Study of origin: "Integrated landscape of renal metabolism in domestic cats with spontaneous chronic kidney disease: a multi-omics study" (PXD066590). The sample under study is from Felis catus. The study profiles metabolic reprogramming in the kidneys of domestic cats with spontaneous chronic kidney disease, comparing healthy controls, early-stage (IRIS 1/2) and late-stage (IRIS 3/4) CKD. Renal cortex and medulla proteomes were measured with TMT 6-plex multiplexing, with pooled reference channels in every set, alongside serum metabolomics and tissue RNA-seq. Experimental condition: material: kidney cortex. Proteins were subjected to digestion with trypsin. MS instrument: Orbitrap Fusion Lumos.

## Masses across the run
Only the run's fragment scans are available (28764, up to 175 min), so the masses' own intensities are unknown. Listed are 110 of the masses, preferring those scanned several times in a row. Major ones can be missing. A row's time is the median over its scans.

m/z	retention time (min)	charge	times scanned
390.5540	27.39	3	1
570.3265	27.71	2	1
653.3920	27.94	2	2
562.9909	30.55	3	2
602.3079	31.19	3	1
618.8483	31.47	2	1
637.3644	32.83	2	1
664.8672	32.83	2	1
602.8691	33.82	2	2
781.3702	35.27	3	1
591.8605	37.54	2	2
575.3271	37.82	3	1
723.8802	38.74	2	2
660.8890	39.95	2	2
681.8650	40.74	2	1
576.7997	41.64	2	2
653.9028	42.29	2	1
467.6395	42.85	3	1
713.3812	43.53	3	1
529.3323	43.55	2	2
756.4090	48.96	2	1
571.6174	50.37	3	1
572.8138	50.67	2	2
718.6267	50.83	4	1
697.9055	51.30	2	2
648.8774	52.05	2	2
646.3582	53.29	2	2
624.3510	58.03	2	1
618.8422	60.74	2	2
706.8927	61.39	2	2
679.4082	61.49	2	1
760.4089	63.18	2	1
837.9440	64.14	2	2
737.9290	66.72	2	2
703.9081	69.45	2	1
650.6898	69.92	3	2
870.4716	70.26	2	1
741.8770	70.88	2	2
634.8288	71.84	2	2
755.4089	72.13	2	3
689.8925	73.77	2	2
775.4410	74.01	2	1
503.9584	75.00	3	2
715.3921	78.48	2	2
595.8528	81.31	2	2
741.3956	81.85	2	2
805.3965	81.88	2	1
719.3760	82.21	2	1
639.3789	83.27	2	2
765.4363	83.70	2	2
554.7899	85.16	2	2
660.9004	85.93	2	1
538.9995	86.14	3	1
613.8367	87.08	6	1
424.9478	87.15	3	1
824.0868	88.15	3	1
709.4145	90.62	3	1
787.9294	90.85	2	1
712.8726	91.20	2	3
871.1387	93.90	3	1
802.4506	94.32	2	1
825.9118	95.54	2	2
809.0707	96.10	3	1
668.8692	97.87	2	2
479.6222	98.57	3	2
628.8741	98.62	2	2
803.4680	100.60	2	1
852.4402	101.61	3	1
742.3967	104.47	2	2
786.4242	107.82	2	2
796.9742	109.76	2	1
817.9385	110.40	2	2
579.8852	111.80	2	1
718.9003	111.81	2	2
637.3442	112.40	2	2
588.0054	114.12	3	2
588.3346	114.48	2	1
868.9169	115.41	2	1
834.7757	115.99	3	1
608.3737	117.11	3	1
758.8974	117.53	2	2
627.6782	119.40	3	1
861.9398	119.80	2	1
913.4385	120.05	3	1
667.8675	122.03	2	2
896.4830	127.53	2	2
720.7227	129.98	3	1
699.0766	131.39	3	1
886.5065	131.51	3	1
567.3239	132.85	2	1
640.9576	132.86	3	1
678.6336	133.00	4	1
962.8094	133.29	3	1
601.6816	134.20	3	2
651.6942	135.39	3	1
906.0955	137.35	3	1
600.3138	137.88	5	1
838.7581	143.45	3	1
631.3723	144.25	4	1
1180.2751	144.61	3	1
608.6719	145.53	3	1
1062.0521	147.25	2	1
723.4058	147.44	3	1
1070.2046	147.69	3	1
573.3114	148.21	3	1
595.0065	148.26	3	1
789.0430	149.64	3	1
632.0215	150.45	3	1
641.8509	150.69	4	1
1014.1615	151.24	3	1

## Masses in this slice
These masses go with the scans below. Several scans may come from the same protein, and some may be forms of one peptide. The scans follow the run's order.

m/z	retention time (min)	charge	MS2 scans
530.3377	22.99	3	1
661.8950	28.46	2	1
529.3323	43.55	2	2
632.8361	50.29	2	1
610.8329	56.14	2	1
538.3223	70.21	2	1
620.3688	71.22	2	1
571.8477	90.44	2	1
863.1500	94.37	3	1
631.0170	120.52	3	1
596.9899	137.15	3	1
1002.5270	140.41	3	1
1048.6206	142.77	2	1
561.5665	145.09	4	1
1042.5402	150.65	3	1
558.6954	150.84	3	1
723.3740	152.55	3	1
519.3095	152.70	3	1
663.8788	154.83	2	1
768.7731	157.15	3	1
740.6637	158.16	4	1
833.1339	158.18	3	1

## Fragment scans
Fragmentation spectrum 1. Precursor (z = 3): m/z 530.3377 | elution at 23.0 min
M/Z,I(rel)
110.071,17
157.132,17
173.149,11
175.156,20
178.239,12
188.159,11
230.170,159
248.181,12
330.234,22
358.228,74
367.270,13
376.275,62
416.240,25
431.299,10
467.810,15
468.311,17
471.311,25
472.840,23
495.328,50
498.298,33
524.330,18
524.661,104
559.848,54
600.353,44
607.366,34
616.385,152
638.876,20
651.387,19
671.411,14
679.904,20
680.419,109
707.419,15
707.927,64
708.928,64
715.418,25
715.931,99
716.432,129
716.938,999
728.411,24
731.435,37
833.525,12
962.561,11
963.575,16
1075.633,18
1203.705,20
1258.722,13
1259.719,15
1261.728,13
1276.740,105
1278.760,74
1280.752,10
Assignment: [TMT6plex]-QIEQQK[TMT6plex]K[TMT6plex] (very high, 99%)
Annotation: 230.170 = whole tag, 330.234 = a1+, 358.228 = b1+, 367.270 = y2++, 376.275 = y1+, 431.299 = y3++, 471.311 = b2+, 495.328 = y4++, 524.330 = p-H2O+++, 524.661 = p-NH3+++, 559.848 = y5++, 600.353 = b3+, 607.366 = b6++, 616.385 = y6++, 728.411 = b4+

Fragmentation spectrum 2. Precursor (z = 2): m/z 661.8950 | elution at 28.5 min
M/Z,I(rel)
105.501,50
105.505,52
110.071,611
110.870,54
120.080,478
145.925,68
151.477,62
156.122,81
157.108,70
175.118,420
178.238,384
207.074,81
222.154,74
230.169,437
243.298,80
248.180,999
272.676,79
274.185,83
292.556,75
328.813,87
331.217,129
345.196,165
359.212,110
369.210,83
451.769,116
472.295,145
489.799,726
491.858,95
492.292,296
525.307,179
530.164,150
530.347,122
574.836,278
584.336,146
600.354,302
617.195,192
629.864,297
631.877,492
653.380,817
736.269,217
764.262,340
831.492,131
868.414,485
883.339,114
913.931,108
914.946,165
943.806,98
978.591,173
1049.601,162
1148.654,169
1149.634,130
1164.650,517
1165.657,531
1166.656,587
Assignment: [TMT6plex]-DK[TMT6plex]EAFVR (high, 85%)
Annotation: 120.080 = immonium F, 157.108 = y1-H2O+, 175.118 = y1+, 230.169 = whole tag, 274.185 = y2+, 345.196 = b1+, 451.769 = b4++, 489.799 = y6++, 492.292 = y4+, 525.307 = b5++, 574.836 = b6++, 653.380 = p-NH3++, 831.492 = b3+, 978.591 = y6+, 1049.601 = b5+, 1148.654 = b6+

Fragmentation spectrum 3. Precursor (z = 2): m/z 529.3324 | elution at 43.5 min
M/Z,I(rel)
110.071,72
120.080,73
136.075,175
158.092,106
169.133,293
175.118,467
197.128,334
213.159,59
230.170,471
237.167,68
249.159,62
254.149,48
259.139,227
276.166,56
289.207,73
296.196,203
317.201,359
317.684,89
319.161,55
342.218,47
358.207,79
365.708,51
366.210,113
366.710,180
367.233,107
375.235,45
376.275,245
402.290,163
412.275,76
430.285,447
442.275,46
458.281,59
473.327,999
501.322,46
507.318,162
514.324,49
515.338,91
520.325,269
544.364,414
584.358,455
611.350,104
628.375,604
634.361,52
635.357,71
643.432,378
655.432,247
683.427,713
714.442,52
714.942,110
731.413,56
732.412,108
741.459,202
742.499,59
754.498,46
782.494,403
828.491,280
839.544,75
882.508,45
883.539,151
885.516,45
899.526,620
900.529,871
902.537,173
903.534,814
Assignment: [TMT6plex]-SLPGVVTR (very high, 99%)
Annotation: 158.092 = y1-NH3+, 175.118 = y1+, 230.170 = whole tag, 254.149 = internal PGV, 259.139 = y2-NH3+, 276.166 = y2+, 289.207 = a1+, 317.201 = b1+, 358.207 = y3-NH3+, 367.233 = internal LPGV, 375.235 = y3+, 402.290 = a2+, 412.275 = b2-H2O+, 430.285 = b2+, 520.325 = p-H2O++, 584.358 = b4+, 611.350 = y6-NH3+, 628.375 = y6+, 655.432 = a5+, 683.427 = b5+, 741.459 = y7+, 754.498 = a6+, 782.494 = b6+, 883.539 = b7+

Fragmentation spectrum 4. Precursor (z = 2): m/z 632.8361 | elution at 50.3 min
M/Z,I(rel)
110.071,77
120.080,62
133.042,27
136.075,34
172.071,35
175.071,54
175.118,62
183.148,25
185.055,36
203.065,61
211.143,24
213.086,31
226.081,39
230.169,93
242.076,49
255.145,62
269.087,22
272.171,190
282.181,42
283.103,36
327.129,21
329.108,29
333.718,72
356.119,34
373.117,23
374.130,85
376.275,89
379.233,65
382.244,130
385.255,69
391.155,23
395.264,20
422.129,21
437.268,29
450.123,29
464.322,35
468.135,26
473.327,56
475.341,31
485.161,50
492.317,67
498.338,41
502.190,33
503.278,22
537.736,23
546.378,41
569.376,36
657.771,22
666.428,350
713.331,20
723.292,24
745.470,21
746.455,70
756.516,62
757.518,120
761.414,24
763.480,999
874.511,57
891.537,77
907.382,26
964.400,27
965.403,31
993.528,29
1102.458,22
Assignment: DSGNQPPALLPR (very high, 99%)
Annotation: 172.071 = internal GN, 175.071 = a2+, 175.118 = y1+, 183.148 = internal LP-CO, 185.055 = b2-H2O+, 203.065 = b2+, 211.143 = internal LP, 242.076 = b3-H2O+, 255.145 = y2-NH3+, 272.171 = y2+, 282.181 = internal PAL, 333.718 = y6++, 356.119 = b4-H2O+, 374.130 = b4+, 379.233 = internal PPAL, 382.244 = y7++, 385.255 = y3+, 395.264 = internal PALL, 485.161 = b5-NH3+, 492.317 = internal PPALL, 498.338 = y4+, 502.190 = b5+, 569.376 = y5+, 666.428 = y6+, 746.455 = y7-NH3+, 763.480 = y7+, 874.511 = y8-NH3+, 891.537 = y8+

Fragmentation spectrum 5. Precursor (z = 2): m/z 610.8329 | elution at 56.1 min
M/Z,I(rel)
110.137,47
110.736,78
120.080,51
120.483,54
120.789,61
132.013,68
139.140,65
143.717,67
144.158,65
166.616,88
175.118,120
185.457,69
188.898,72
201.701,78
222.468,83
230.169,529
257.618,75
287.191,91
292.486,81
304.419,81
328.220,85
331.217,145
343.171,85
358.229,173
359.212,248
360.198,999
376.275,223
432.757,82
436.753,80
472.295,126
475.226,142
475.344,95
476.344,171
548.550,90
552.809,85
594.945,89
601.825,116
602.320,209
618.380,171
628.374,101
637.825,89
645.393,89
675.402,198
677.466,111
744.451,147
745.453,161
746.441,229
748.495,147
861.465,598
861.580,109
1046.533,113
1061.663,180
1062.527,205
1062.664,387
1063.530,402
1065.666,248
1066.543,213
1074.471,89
Assignment: [TMT6plex]-GALFGAN[Deamidated]ANR (very high, 99%)
Annotation: 120.080 = immonium F, 175.118 = y1+, 230.169 = whole tag, 287.191 = b1+, 343.171 = y3-NH3+, 358.229 = b2+, 360.198 = y3+, 475.226 = y4+, 601.825 = p-H2O++, 602.320 = p-NH3++, 618.380 = b4+, 675.402 = b5+, 746.441 = b6+, 861.465 = b7+, 1046.533 = b9+

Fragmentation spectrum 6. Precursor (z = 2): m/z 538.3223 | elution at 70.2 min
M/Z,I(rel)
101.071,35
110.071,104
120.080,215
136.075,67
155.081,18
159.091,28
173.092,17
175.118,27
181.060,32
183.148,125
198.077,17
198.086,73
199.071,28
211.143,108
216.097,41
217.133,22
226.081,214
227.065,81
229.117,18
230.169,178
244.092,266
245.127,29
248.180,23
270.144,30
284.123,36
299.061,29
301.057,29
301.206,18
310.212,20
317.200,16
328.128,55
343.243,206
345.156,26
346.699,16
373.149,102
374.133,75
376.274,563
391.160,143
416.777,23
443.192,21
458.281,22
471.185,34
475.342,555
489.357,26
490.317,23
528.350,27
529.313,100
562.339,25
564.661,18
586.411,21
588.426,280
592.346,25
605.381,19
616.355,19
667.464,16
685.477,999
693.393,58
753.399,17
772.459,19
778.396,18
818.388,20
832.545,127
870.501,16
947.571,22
Assignment: QDFPLVK[TMT6plex] (very high, 99%)
Annotation: 101.071 = a1+, 120.080 = immonium F, 183.148 = internal PL-CO, 211.143 = internal PL, 216.097 = a2+, 217.133 = internal FP-CO, 226.081 = b2-H2O+, 227.065 = b2-NH3+, 230.169 = whole tag, 244.092 = b2+, 245.127 = internal FP, 310.212 = internal PLV, 343.243 = y4++, 373.149 = b3-H2O+, 374.133 = b3-NH3+, 376.274 = y1+, 391.160 = b3+, 416.777 = y5++, 471.185 = b4-NH3+, 475.342 = y2+, 529.313 = p-H2O++, 588.426 = y3+, 667.464 = y4-H2O+, 685.477 = y4+, 832.545 = y5+, 947.571 = y6+

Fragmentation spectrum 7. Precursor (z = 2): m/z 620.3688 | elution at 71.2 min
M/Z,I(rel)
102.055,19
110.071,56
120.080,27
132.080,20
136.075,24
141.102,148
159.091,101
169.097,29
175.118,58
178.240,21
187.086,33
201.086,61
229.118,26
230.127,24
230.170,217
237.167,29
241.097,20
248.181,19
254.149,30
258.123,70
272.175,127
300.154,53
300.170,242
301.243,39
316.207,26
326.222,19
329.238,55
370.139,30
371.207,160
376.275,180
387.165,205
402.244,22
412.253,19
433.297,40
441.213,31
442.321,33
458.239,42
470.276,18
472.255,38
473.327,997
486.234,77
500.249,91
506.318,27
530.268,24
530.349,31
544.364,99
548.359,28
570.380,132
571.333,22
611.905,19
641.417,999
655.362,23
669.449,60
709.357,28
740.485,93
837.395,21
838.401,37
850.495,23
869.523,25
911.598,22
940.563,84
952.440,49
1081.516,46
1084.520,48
Assignment: no confident match

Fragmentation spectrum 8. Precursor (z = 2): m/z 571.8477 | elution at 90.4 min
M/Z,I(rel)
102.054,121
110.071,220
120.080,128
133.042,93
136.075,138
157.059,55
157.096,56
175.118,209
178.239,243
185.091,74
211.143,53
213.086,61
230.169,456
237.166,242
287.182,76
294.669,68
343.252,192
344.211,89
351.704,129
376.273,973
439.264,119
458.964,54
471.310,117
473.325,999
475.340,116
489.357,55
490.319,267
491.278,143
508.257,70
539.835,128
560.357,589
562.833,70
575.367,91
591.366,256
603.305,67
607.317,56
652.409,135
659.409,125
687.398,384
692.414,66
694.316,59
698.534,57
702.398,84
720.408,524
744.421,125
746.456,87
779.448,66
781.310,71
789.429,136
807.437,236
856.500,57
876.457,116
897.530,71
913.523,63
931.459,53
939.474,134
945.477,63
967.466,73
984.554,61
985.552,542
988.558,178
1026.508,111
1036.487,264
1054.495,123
Assignment: [TMT6plex]-GGFPVPLAR (high, 90%)
Annotation: 120.080 = immonium F, 175.118 = y1+, 230.169 = whole tag, 344.211 = b2+, 439.264 = y4-NH3+, 491.278 = b3+, 562.833 = p-H2O++, 652.409 = y6+, 687.398 = b5+, 856.500 = y8+, 897.530 = b7+
Likely co-fragmented peptide: [TMT6plex]-LFTESC[Carbamidomethyl]SVSPK[TMT6plex], 3+, precursor 571.65. Ions: 376.273 = y1+, 473.325 = y2+, 490.319 = b2+, 560.357 = y3+, 591.366 = b3+, 720.408 = b4+, 746.456 = y5+, 807.437 = b5+, 967.466 = b6+, 1054.495 = b7+

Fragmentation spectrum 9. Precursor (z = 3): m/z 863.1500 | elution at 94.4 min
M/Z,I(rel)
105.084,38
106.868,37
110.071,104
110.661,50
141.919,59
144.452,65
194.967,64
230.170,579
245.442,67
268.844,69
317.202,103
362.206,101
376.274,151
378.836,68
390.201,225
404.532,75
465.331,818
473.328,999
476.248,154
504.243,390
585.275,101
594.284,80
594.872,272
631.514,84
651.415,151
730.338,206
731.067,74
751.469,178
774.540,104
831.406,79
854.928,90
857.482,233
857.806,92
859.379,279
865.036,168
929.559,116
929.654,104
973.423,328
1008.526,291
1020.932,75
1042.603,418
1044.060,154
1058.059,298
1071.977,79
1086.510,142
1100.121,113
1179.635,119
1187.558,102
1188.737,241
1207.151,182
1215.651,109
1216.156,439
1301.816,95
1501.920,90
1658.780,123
Assignment: [TMT6plex]-C[Carbamidomethyl]NPEEGGITVLGSDK[TMT6plex]VPK[TMT6plex] (very high, 99%)
Annotation: 230.170 = whole tag, 362.206 = a1+, 376.274 = y1+, 390.201 = b1+, 465.331 = y4++, 473.328 = y2+, 476.248 = a2+, 504.243 = b2+, 594.872 = y7++, 651.415 = y8++, 730.338 = b4+, 751.469 = y10++, 857.482 = p-NH3+++, 859.379 = b5+, 865.036 = y13++, 929.559 = y14++, 929.654 = y4+, 973.423 = b7+, 1008.526 = b15++, 1042.603 = y16++, 1058.059 = b16++, 1086.510 = b8+, 1187.558 = b9+, 1188.737 = y7+, 1301.816 = y8+, 1501.920 = y10+, 1658.780 = b14+

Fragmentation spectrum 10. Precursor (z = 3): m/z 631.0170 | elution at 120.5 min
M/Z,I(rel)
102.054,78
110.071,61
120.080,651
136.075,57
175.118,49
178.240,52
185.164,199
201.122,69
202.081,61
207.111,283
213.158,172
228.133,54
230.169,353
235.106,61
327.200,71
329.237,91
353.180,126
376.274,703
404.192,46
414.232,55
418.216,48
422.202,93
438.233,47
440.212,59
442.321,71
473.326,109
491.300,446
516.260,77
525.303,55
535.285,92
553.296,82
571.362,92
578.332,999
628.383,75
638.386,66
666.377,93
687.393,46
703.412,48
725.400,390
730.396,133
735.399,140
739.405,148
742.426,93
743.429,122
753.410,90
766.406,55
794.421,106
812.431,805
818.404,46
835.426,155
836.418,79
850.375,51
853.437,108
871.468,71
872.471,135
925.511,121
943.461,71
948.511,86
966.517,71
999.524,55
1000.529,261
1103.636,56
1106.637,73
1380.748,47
Assignment: VLNSPPGTSLISFSDK[TMT6plex] (very high, 99%)
Annotation: 120.080 = immonium F, 185.164 = a2+, 201.122 = internal SL, 202.081 = internal NS, 207.111 = internal SF-CO, 213.158 = b2+, 228.133 = internal LN, 230.169 = whole tag, 235.106 = internal SF, 327.200 = b3+, 353.180 = internal PPGT, 376.274 = y1+, 414.232 = b4+, 440.212 = internal PPGTS, 491.300 = y2+, 553.296 = internal PPGTSL, 578.332 = y3+, 725.400 = y4+, 730.396 = y12-H2O++, 739.405 = y12++, 766.406 = b8+, 794.421 = y5-H2O+, 812.431 = y5+, 835.426 = b9-H2O+, 836.418 = b9-NH3+, 853.437 = b9+, 925.511 = y6+, 948.511 = b10-H2O+, 966.517 = b10+, 1380.748 = y11+

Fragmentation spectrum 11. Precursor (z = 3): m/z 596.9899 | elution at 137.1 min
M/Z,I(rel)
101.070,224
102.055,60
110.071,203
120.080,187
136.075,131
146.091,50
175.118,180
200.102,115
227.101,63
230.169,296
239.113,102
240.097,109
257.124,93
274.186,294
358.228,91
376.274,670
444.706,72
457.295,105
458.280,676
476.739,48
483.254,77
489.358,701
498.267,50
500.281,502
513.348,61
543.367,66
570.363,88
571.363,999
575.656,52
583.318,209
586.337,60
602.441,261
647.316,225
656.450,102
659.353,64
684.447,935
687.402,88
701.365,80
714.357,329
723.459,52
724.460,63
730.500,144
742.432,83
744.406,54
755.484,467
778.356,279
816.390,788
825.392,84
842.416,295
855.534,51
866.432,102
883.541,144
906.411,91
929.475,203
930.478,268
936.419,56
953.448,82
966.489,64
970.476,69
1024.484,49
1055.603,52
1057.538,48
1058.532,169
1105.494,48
Assignment: [TMT6plex]-LDLIAQQMM[Oxidation]PEVR (high, 95%)
Annotation: 101.070 = immonium Q, 102.055 = immonium E, 175.118 = y1+, 200.102 = internal AQ, 227.101 = internal PE, 230.169 = whole tag, 257.124 = internal QQ, 274.186 = y2+, 444.706 = y7-H2O++, 458.280 = b2+, 483.254 = y4-NH3+, 500.281 = y4+, 543.367 = a3+, 571.363 = b3+, 575.656 = p-CH4SO+++, 583.318 = y5-CH4SO+, 647.316 = y5+, 656.450 = a4+, 684.447 = b4+, 714.357 = y6-CH4SO+, 755.484 = b5+, 778.356 = y6+, 842.416 = y7-CH4SO+, 883.541 = b6+, 906.411 = y7+, 970.476 = y8-CH4SO+

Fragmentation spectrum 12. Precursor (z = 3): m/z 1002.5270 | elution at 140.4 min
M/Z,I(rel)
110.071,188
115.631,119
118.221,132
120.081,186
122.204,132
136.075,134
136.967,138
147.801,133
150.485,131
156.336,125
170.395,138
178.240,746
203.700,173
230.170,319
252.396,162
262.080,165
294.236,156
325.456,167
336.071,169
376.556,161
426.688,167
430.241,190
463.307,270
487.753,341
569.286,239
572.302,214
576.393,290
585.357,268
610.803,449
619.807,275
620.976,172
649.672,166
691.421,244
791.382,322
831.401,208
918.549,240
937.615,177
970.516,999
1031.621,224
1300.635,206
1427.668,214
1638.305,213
Assignment: [TMT6plex]-NLQHHDYTPYTFLDLNLDLSK[TMT6plex] (very high, 99%)
Annotation: 110.071 = immonium H, 120.081 = immonium F, 136.075 = immonium Y, 230.170 = whole tag, 430.241 = b5++, 463.307 = y2+, 487.753 = b6++, 569.286 = b7++, 576.393 = y3+, 585.357 = b3+, 610.803 = b8-H2O++, 619.807 = b8++, 691.421 = y4+, 791.382 = b11-H2O++, 918.549 = y6+, 1031.621 = y7+

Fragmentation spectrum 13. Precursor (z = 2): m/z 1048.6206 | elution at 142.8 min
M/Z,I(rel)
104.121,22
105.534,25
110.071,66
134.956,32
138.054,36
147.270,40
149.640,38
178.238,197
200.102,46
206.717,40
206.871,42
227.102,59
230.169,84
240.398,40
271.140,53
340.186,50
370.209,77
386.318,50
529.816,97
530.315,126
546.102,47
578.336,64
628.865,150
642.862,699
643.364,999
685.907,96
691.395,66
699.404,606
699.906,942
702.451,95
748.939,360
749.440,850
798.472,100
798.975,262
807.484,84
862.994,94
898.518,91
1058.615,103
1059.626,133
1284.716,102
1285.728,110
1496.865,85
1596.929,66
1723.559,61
Assignment: [TMT6plex]-K[TMT6plex]DIENPEIVVQAAVL (high, 90%)
Annotation: 230.169 = whole tag, 271.140 = internal QAA, 340.186 = internal PEI, 370.209 = internal VQAA, 642.862 = b7++, 643.364 = b7++ M+1, 699.404 = b8++, 699.906 = b8++ M+1, 702.451 = b2+, 748.939 = b9++, 798.472 = b10++, 1058.615 = b5+, 1059.626 = b5+ M+1, 1284.716 = b7+, 1285.728 = b7+ M+1, 1496.865 = b9+

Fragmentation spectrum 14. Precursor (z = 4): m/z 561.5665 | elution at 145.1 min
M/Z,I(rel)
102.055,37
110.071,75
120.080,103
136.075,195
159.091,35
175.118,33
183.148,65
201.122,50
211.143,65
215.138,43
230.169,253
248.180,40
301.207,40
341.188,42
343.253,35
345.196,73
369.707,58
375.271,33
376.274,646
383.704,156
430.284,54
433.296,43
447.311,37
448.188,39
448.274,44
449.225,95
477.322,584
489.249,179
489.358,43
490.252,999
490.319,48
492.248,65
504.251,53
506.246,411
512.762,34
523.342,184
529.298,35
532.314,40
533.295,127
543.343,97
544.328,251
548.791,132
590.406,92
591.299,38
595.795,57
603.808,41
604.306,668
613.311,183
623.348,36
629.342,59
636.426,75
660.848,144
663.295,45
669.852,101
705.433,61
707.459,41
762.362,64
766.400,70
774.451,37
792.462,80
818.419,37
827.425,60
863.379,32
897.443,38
Assignment: [TMT6plex]-N[Deamidated]GGLGHMNITLLSDLTK[TMT6plex] (very high, 99%)
Annotation: 110.071 = immonium H, 201.122 = internal LS, 215.138 = internal IT, 230.169 = whole tag, 345.196 = b1+, 376.274 = y1+, 383.704 = b6++, 449.225 = b7++, 477.322 = y2+, 506.246 = b8++, 590.406 = y3+, 604.306 = b10-H2O++, 613.311 = b10++, 629.342 = b5+, 660.848 = b11-H2O++, 669.852 = b11++, 705.433 = y4+, 766.400 = b6+, 774.451 = y5-H2O+, 792.462 = y5+, 818.419 = b14-H2O++, 827.425 = b14++, 897.443 = b7+

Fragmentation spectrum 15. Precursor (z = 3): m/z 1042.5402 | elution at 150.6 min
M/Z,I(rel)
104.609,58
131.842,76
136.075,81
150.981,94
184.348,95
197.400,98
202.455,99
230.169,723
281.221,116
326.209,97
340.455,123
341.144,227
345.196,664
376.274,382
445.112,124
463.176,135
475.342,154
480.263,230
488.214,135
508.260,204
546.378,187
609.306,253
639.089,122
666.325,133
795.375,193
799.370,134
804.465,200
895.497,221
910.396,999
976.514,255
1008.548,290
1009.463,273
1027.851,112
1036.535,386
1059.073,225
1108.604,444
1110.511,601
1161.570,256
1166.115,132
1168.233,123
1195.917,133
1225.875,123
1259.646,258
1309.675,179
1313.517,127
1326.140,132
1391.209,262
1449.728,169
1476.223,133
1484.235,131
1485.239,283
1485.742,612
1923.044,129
Assignment: [TMT6plex]-DYTGEDVTPENFLAVLRGDEEAVK[TMT6plex] (very high, 99%)
Annotation: 136.075 = immonium Y, 230.169 = whole tag, 341.144 = internal PEN, 345.196 = b1+, 376.274 = y1+, 475.342 = y2+, 480.263 = a2+, 488.214 = internal PENF, 508.260 = b2+, 546.378 = y3+, 609.306 = b3+, 666.325 = b4+, 795.375 = b5+, 804.465 = y5+, 895.497 = y14++, 910.396 = b6+, 976.514 = y7+, 1008.548 = y16++, 1009.463 = b7+, 1036.535 = p-H2O+++, 1059.073 = y17++, 1108.604 = y18++, 1110.511 = b8+, 1161.570 = b19++, 1166.115 = y19++, 1309.675 = y22++, 1326.140 = b22++, 1391.209 = y23++

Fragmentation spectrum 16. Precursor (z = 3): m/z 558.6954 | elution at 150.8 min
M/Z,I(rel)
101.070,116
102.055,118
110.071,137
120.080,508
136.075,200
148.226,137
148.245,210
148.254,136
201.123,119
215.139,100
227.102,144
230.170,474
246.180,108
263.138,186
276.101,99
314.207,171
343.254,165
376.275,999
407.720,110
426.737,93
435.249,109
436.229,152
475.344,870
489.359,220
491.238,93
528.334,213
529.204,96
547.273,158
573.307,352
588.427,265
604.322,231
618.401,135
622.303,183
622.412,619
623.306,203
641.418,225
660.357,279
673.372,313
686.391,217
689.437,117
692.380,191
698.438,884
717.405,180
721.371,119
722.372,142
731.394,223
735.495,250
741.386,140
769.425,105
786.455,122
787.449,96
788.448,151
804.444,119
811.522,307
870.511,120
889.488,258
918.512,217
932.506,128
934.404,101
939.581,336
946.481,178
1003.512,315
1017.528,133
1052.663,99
Assignment: [TMT6plex]-LQGLGLQLFVK[TMT6plex] (very high, 99%)
Annotation: 101.070 = immonium Q, 120.080 = immonium F, 230.170 = whole tag, 343.254 = b1+, 376.275 = y1+, 475.344 = y2+, 528.334 = b3+, 622.412 = y3+, 641.418 = b4+, 698.438 = b5+, 735.495 = y4+, 811.522 = b6+, 939.581 = b7+, 1052.663 = b8+
Likely co-fragmented peptide: [TMT6plex]-SNEILTAIIQGMR, 3+, precursor 558.99. Ions: 491.238 = y4+, 604.322 = y5+, 673.372 = b4+, 717.405 = y6+, 786.455 = b5+, 788.448 = y7+, 889.488 = y8+

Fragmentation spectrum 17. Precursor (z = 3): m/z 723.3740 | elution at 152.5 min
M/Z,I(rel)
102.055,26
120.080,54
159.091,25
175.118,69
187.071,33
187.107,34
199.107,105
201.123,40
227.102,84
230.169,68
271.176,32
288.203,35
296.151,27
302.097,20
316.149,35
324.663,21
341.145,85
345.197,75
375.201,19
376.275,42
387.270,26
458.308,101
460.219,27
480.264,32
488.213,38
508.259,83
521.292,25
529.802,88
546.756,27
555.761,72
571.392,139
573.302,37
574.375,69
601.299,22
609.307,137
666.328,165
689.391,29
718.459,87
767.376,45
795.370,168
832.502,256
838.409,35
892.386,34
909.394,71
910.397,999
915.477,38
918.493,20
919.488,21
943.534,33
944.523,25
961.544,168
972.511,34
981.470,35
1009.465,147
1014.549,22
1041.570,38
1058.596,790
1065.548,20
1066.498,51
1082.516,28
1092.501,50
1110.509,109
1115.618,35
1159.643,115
Relative to scan 15, this peptide measures about 957.50 Da lighter. Recurring here: that scan's b1+, b2+, b3+, b4+, b5+, b6+, b7+ and b8+. Shifted by that mass, divided by the ion's charge: scan 15's y16++ to 529.802 (y9++ here).
Assignment: [TMT6plex]-DYTGEDVTPENFLAVLR (very high, 99%)
Annotation: 102.055 = immonium E, 120.080 = immonium F, 175.118 = y1+, 187.071 = internal GE, 199.107 = internal TP, 201.123 = internal VT, 227.102 = internal PE, 230.169 = whole tag, 271.176 = y2-NH3+, 288.203 = y2+, 302.097 = internal GED, 316.149 = internal DVT, 341.145 = internal PEN, 345.197 = b1+, 375.201 = internal NFL, 387.270 = y3+, 458.308 = y4+, 480.264 = a2+, 488.213 = internal PENF, 508.259 = b2+, 521.292 = y9-NH3++, 529.802 = y9++, 571.392 = y5+, 601.299 = internal PENFL, 609.307 = b3+, 666.328 = b4+, 718.459 = y6+, 767.376 = a5+, 795.370 = b5+, 832.502 = y7+, 892.386 = b6-H2O+, 910.397 = b6+, 943.534 = y8-H2O+, 944.523 = y8-NH3+, 961.544 = y8+, 981.470 = a7+, 1009.465 = b7+, 1041.570 = y9-NH3+, 1058.596 = y9+, 1082.516 = a8+, 1092.501 = b8-H2O+, 1110.509 = b8+, 1159.643 = y10+

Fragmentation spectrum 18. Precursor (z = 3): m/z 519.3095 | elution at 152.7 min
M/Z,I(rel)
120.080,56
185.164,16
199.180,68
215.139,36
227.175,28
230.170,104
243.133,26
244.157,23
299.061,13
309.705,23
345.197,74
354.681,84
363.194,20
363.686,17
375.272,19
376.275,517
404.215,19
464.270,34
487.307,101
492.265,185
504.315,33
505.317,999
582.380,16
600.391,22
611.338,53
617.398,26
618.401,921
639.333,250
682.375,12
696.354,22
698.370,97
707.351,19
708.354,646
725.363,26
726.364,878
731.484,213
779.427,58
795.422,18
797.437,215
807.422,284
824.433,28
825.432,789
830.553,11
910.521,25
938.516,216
Assignment: [TMT6plex]-DFFSVILEK[TMT6plex] (very high, 99%)
Annotation: 120.080 = immonium F, 199.180 = internal IL-CO, 215.139 = internal LE-CO, 227.175 = internal IL, 230.170 = whole tag, 243.133 = internal LE, 244.157 = y2-H2O++, 309.705 = y3++, 345.197 = b1+, 376.275 = y1+, 464.270 = a2+, 487.307 = y2-H2O+, 492.265 = b2+, 505.317 = y2+, 600.391 = y3-H2O+, 611.338 = a3+, 618.401 = y3+, 639.333 = b3+, 698.370 = a4+, 708.354 = b4-H2O+, 726.364 = b4+, 731.484 = y4+, 797.437 = a5+, 807.422 = b5-H2O+, 825.432 = b5+, 830.553 = y5+, 910.521 = a6+, 938.516 = b6+

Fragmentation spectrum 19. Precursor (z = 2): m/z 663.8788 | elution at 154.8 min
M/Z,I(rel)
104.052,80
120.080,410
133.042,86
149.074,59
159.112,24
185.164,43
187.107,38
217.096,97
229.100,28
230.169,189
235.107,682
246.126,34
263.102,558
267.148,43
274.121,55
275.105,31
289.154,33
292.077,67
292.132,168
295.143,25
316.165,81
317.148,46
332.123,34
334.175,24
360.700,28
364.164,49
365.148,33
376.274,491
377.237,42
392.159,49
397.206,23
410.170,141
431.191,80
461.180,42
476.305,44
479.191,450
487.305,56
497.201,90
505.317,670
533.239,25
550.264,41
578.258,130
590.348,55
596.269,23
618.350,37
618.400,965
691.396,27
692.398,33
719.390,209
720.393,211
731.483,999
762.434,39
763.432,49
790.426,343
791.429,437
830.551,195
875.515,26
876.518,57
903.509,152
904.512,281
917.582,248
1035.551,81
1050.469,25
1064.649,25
Against scan 18, this peptide measures about 229.16 Da lighter. Recurring here: scan 18's y1+, y2+, y3+, y4+ and y5+. Shifted by that mass: scan 18's b2+ to 263.102, b3+ to 410.170, b4+ to 497.201, b5+ to 596.269.
Assignment: DFFSVILEK[TMT6plex] (very high, 99%)
Annotation: 120.080 = immonium F, 159.112 = internal SV-CO, 187.107 = internal SV, 230.169 = whole tag, 235.107 = a2+, 263.102 = b2+, 267.148 = internal FF-CO, 295.143 = internal FF, 316.165 = internal FSV-H2O, 334.175 = internal FSV, 376.274 = y1+, 392.159 = b3-H2O+, 410.170 = b3+, 479.191 = b4-H2O+, 487.305 = y2-H2O+, 497.201 = b4+, 505.317 = y2+, 578.258 = b5-H2O+, 596.269 = b5+, 618.400 = y3+, 731.483 = y4+, 830.551 = y5+, 917.582 = y6+, 1064.649 = y7+

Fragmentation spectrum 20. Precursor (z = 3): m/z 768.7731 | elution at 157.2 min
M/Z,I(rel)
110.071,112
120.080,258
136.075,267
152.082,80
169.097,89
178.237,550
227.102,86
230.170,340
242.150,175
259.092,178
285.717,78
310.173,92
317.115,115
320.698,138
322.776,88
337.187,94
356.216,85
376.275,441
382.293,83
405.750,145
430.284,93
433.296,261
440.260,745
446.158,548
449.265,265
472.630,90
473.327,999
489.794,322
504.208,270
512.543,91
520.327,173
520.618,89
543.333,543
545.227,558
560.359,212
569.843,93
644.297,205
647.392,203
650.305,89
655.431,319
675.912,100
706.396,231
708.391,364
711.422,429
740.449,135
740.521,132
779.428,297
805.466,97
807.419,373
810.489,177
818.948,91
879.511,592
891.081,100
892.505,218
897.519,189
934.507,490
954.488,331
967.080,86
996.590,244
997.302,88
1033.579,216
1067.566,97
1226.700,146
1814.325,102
Assignment: [TMT6plex]-ELAPAVSVLQLFC[Carbamidomethyl]SSPK[TMT6plex] (very high, 99%)
Annotation: 120.080 = immonium F, 230.170 = whole tag, 376.275 = y1+, 473.327 = y2+, 543.333 = b3+, 560.359 = y3+, 647.392 = y4+, 711.422 = b5+, 807.419 = y5+, 810.489 = b6+, 879.511 = b7-H2O+, 897.519 = b7+, 954.488 = y6+, 996.590 = b8+, 1067.566 = y7+

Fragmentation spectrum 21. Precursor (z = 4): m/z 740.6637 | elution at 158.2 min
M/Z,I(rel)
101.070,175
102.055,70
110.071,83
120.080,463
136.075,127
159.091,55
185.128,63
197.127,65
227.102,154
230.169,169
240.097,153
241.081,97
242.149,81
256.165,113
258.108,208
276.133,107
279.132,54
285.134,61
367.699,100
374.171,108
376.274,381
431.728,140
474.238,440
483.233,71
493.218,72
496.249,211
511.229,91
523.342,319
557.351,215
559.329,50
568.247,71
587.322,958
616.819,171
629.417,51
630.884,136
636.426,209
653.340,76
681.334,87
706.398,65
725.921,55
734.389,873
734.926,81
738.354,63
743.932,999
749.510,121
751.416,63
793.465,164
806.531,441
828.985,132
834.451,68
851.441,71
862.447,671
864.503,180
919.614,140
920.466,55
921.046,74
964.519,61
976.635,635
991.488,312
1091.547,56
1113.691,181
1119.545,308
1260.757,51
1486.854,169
Assignment: [TMT6plex]-EDIFQEQLAAVPEFHGLGLLFK[TMT6plex] (very high, 99%)
Annotation: 101.070 = immonium Q, 102.055 = immonium E, 110.071 = immonium H, 120.080 = immonium F, 185.128 = internal LA, 197.127 = internal VP, 227.102 = internal PE, 230.169 = whole tag, 240.097 = internal QE-H2O, 242.149 = internal QL, 256.165 = internal LAA, 258.108 = internal QE, 276.133 = internal FQ, 285.134 = internal FH, 374.171 = internal PEF, 376.274 = y1+, 474.238 = b2+, 511.229 = internal PEFH, 523.342 = y2+, 557.351 = y8++, 559.329 = a3+, 568.247 = internal PEFHG, 587.322 = b3+, 630.884 = y9++, 636.426 = y3+, 681.334 = internal PEFHGL, 706.398 = a4+, 734.389 = b4+, 734.926 = y11-H2O++, 743.932 = y11++, 749.510 = y4+, 793.465 = y12++, 806.531 = y5+, 828.985 = y13++, 834.451 = a5+, 862.447 = b5+, 864.503 = y14++, 919.614 = y6+, 921.046 = y15++, 976.635 = y7+, 991.488 = b6+, 1091.547 = a7+, 1113.691 = y8+, 1119.545 = b7+, 1260.757 = y9+, 1486.854 = y11+

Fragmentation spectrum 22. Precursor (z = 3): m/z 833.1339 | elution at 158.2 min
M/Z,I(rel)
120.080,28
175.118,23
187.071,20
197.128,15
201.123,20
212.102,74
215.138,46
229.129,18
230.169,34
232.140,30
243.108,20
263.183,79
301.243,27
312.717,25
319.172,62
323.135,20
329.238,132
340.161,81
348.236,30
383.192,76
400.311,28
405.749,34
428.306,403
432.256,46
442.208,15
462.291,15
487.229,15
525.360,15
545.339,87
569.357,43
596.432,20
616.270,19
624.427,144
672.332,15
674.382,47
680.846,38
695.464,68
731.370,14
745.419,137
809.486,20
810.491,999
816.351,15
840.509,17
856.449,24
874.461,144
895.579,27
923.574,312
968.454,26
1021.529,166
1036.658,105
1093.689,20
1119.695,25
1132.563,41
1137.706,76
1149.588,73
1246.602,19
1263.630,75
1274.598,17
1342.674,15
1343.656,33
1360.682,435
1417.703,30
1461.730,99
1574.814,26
Assignment: [TMT6plex]-VVPVADIITPNQFEAELLSGR (very high, 99%)
Annotation: 120.080 = immonium F, 175.118 = y1+, 187.071 = internal AD, 197.128 = internal VP, 201.123 = internal LS, 212.102 = internal PN, 215.138 = internal IT, 230.169 = whole tag, 232.140 = y2+, 243.108 = internal NQ, 301.243 = a1+, 319.172 = y3+, 329.238 = b1+, 340.161 = internal PNQ, 383.192 = internal PVAD, 400.311 = a2+, 428.306 = b2+, 432.256 = y4+, 487.229 = internal PNQF, 525.360 = b3+, 545.339 = y5+, 596.432 = a4+, 616.270 = internal PNQFE, 624.427 = b4+, 672.332 = y12-NH3++, 674.382 = y6+, 680.846 = y12++, 695.464 = b5+, 731.370 = y13++, 745.419 = y7+, 810.491 = b6+, 856.449 = y8-H2O+, 874.461 = y8+, 895.579 = a7+, 923.574 = b7+, 1021.529 = y9+, 1036.658 = b8+, 1119.695 = b9-H2O+, 1132.563 = y10-NH3+, 1137.706 = b9+, 1149.588 = y10+, 1246.602 = y11-NH3+, 1263.630 = y11+, 1342.674 = y12-H2O+, 1343.656 = y12-NH3+, 1360.682 = y12+, 1461.730 = y13+, 1574.814 = y14+

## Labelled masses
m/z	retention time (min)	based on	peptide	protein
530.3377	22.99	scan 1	[TMT6plex]-QIEQQK[TMT6plex]K[TMT6plex]	ATP6V1E1
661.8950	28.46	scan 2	[TMT6plex]-DK[TMT6plex]EAFVR	ME3
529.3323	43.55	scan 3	[TMT6plex]-SLPGVVTR	IDH3G
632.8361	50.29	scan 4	DSGNQPPALLPR	GSTK1
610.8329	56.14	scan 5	[TMT6plex]-GALFGAN[Deamidated]ANR	ATP6V1E1
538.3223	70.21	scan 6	QDFPLVK[TMT6plex]	ATP6V1E1
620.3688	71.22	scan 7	no label	-
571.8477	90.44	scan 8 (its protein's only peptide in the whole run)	[TMT6plex]-GGFPVPLAR	MPO (rests on one peptide)
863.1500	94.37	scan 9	[TMT6plex]-C[Carbamidomethyl]NPEEGGITVLGSDK[TMT6plex]VPK[TMT6plex]	KMO
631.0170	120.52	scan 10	VLNSPPGTSLISFSDK[TMT6plex]	AGXT
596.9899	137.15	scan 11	[TMT6plex]-LDLIAQQMM[Oxidation]PEVR	ATP6V1E1
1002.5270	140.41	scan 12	[TMT6plex]-NLQHHDYTPYTFLDLNLDLSK[TMT6plex]	NDUFV3
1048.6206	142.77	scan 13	[TMT6plex]-K[TMT6plex]DIENPEIVVQAAVL	PDXK
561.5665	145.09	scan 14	[TMT6plex]-N[Deamidated]GGLGHMNITLLSDLTK[TMT6plex]	PRDX3
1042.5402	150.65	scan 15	[TMT6plex]-DYTGEDVTPENFLAVLRGDEEAVK[TMT6plex]	LGMN
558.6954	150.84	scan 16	[TMT6plex]-LQGLGLQLFVK[TMT6plex]	AGXT
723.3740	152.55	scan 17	[TMT6plex]-DYTGEDVTPENFLAVLR	LGMN
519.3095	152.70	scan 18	[TMT6plex]-DFFSVILEK[TMT6plex]	GSTK1
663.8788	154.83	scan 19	DFFSVILEK[TMT6plex]	GSTK1
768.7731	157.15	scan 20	[TMT6plex]-ELAPAVSVLQLFC[Carbamidomethyl]SSPK[TMT6plex]	COPG1
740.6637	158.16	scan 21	[TMT6plex]-EDIFQEQLAAVPEFHGLGLLFK[TMT6plex]	COPG1
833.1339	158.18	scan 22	[TMT6plex]-VVPVADIITPNQFEAELLSGR	PDXK

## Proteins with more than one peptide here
- Scans 1, 5, 6 and 11: 4 peptides of ATPase H+ transporting V1 subunit E1 (ATP6V1E1, A0ABI7Z0R8). These scans cover residues 63-69, 139-145 and 200-222 of its 226 residues.
- Scans 4, 18 and 19: 2 peptides of DSBA-like thioredoxin domain-containing protein (GSTK1, A0ABI7Y9V5). These scans cover residues 50-61 and 86-94 of its 437 residues.
- Scans 10 and 16: 2 peptides of Alanine--glyoxylate aminotransferase (AGXT, P41689). These scans cover residues 232-247 and 324-334 of its 414 residues.
- Scans 13 and 22: 2 peptides of Pyridoxal kinase (PDXK, A0ABI7XNQ4). These scans cover residues 140-160 and 298-312 of its 312 residues.
- Scans 15 and 17: 2 peptides of Legumain (LGMN, A0ABI7XKC3). These scans cover residues 102-125 of its 433 residues.
- Scans 20 and 21: 2 peptides of Coatomer subunit gamma (COPG1, A0ABI7WWC1). These scans cover residues 284-300 and 610-631 of its 905 residues.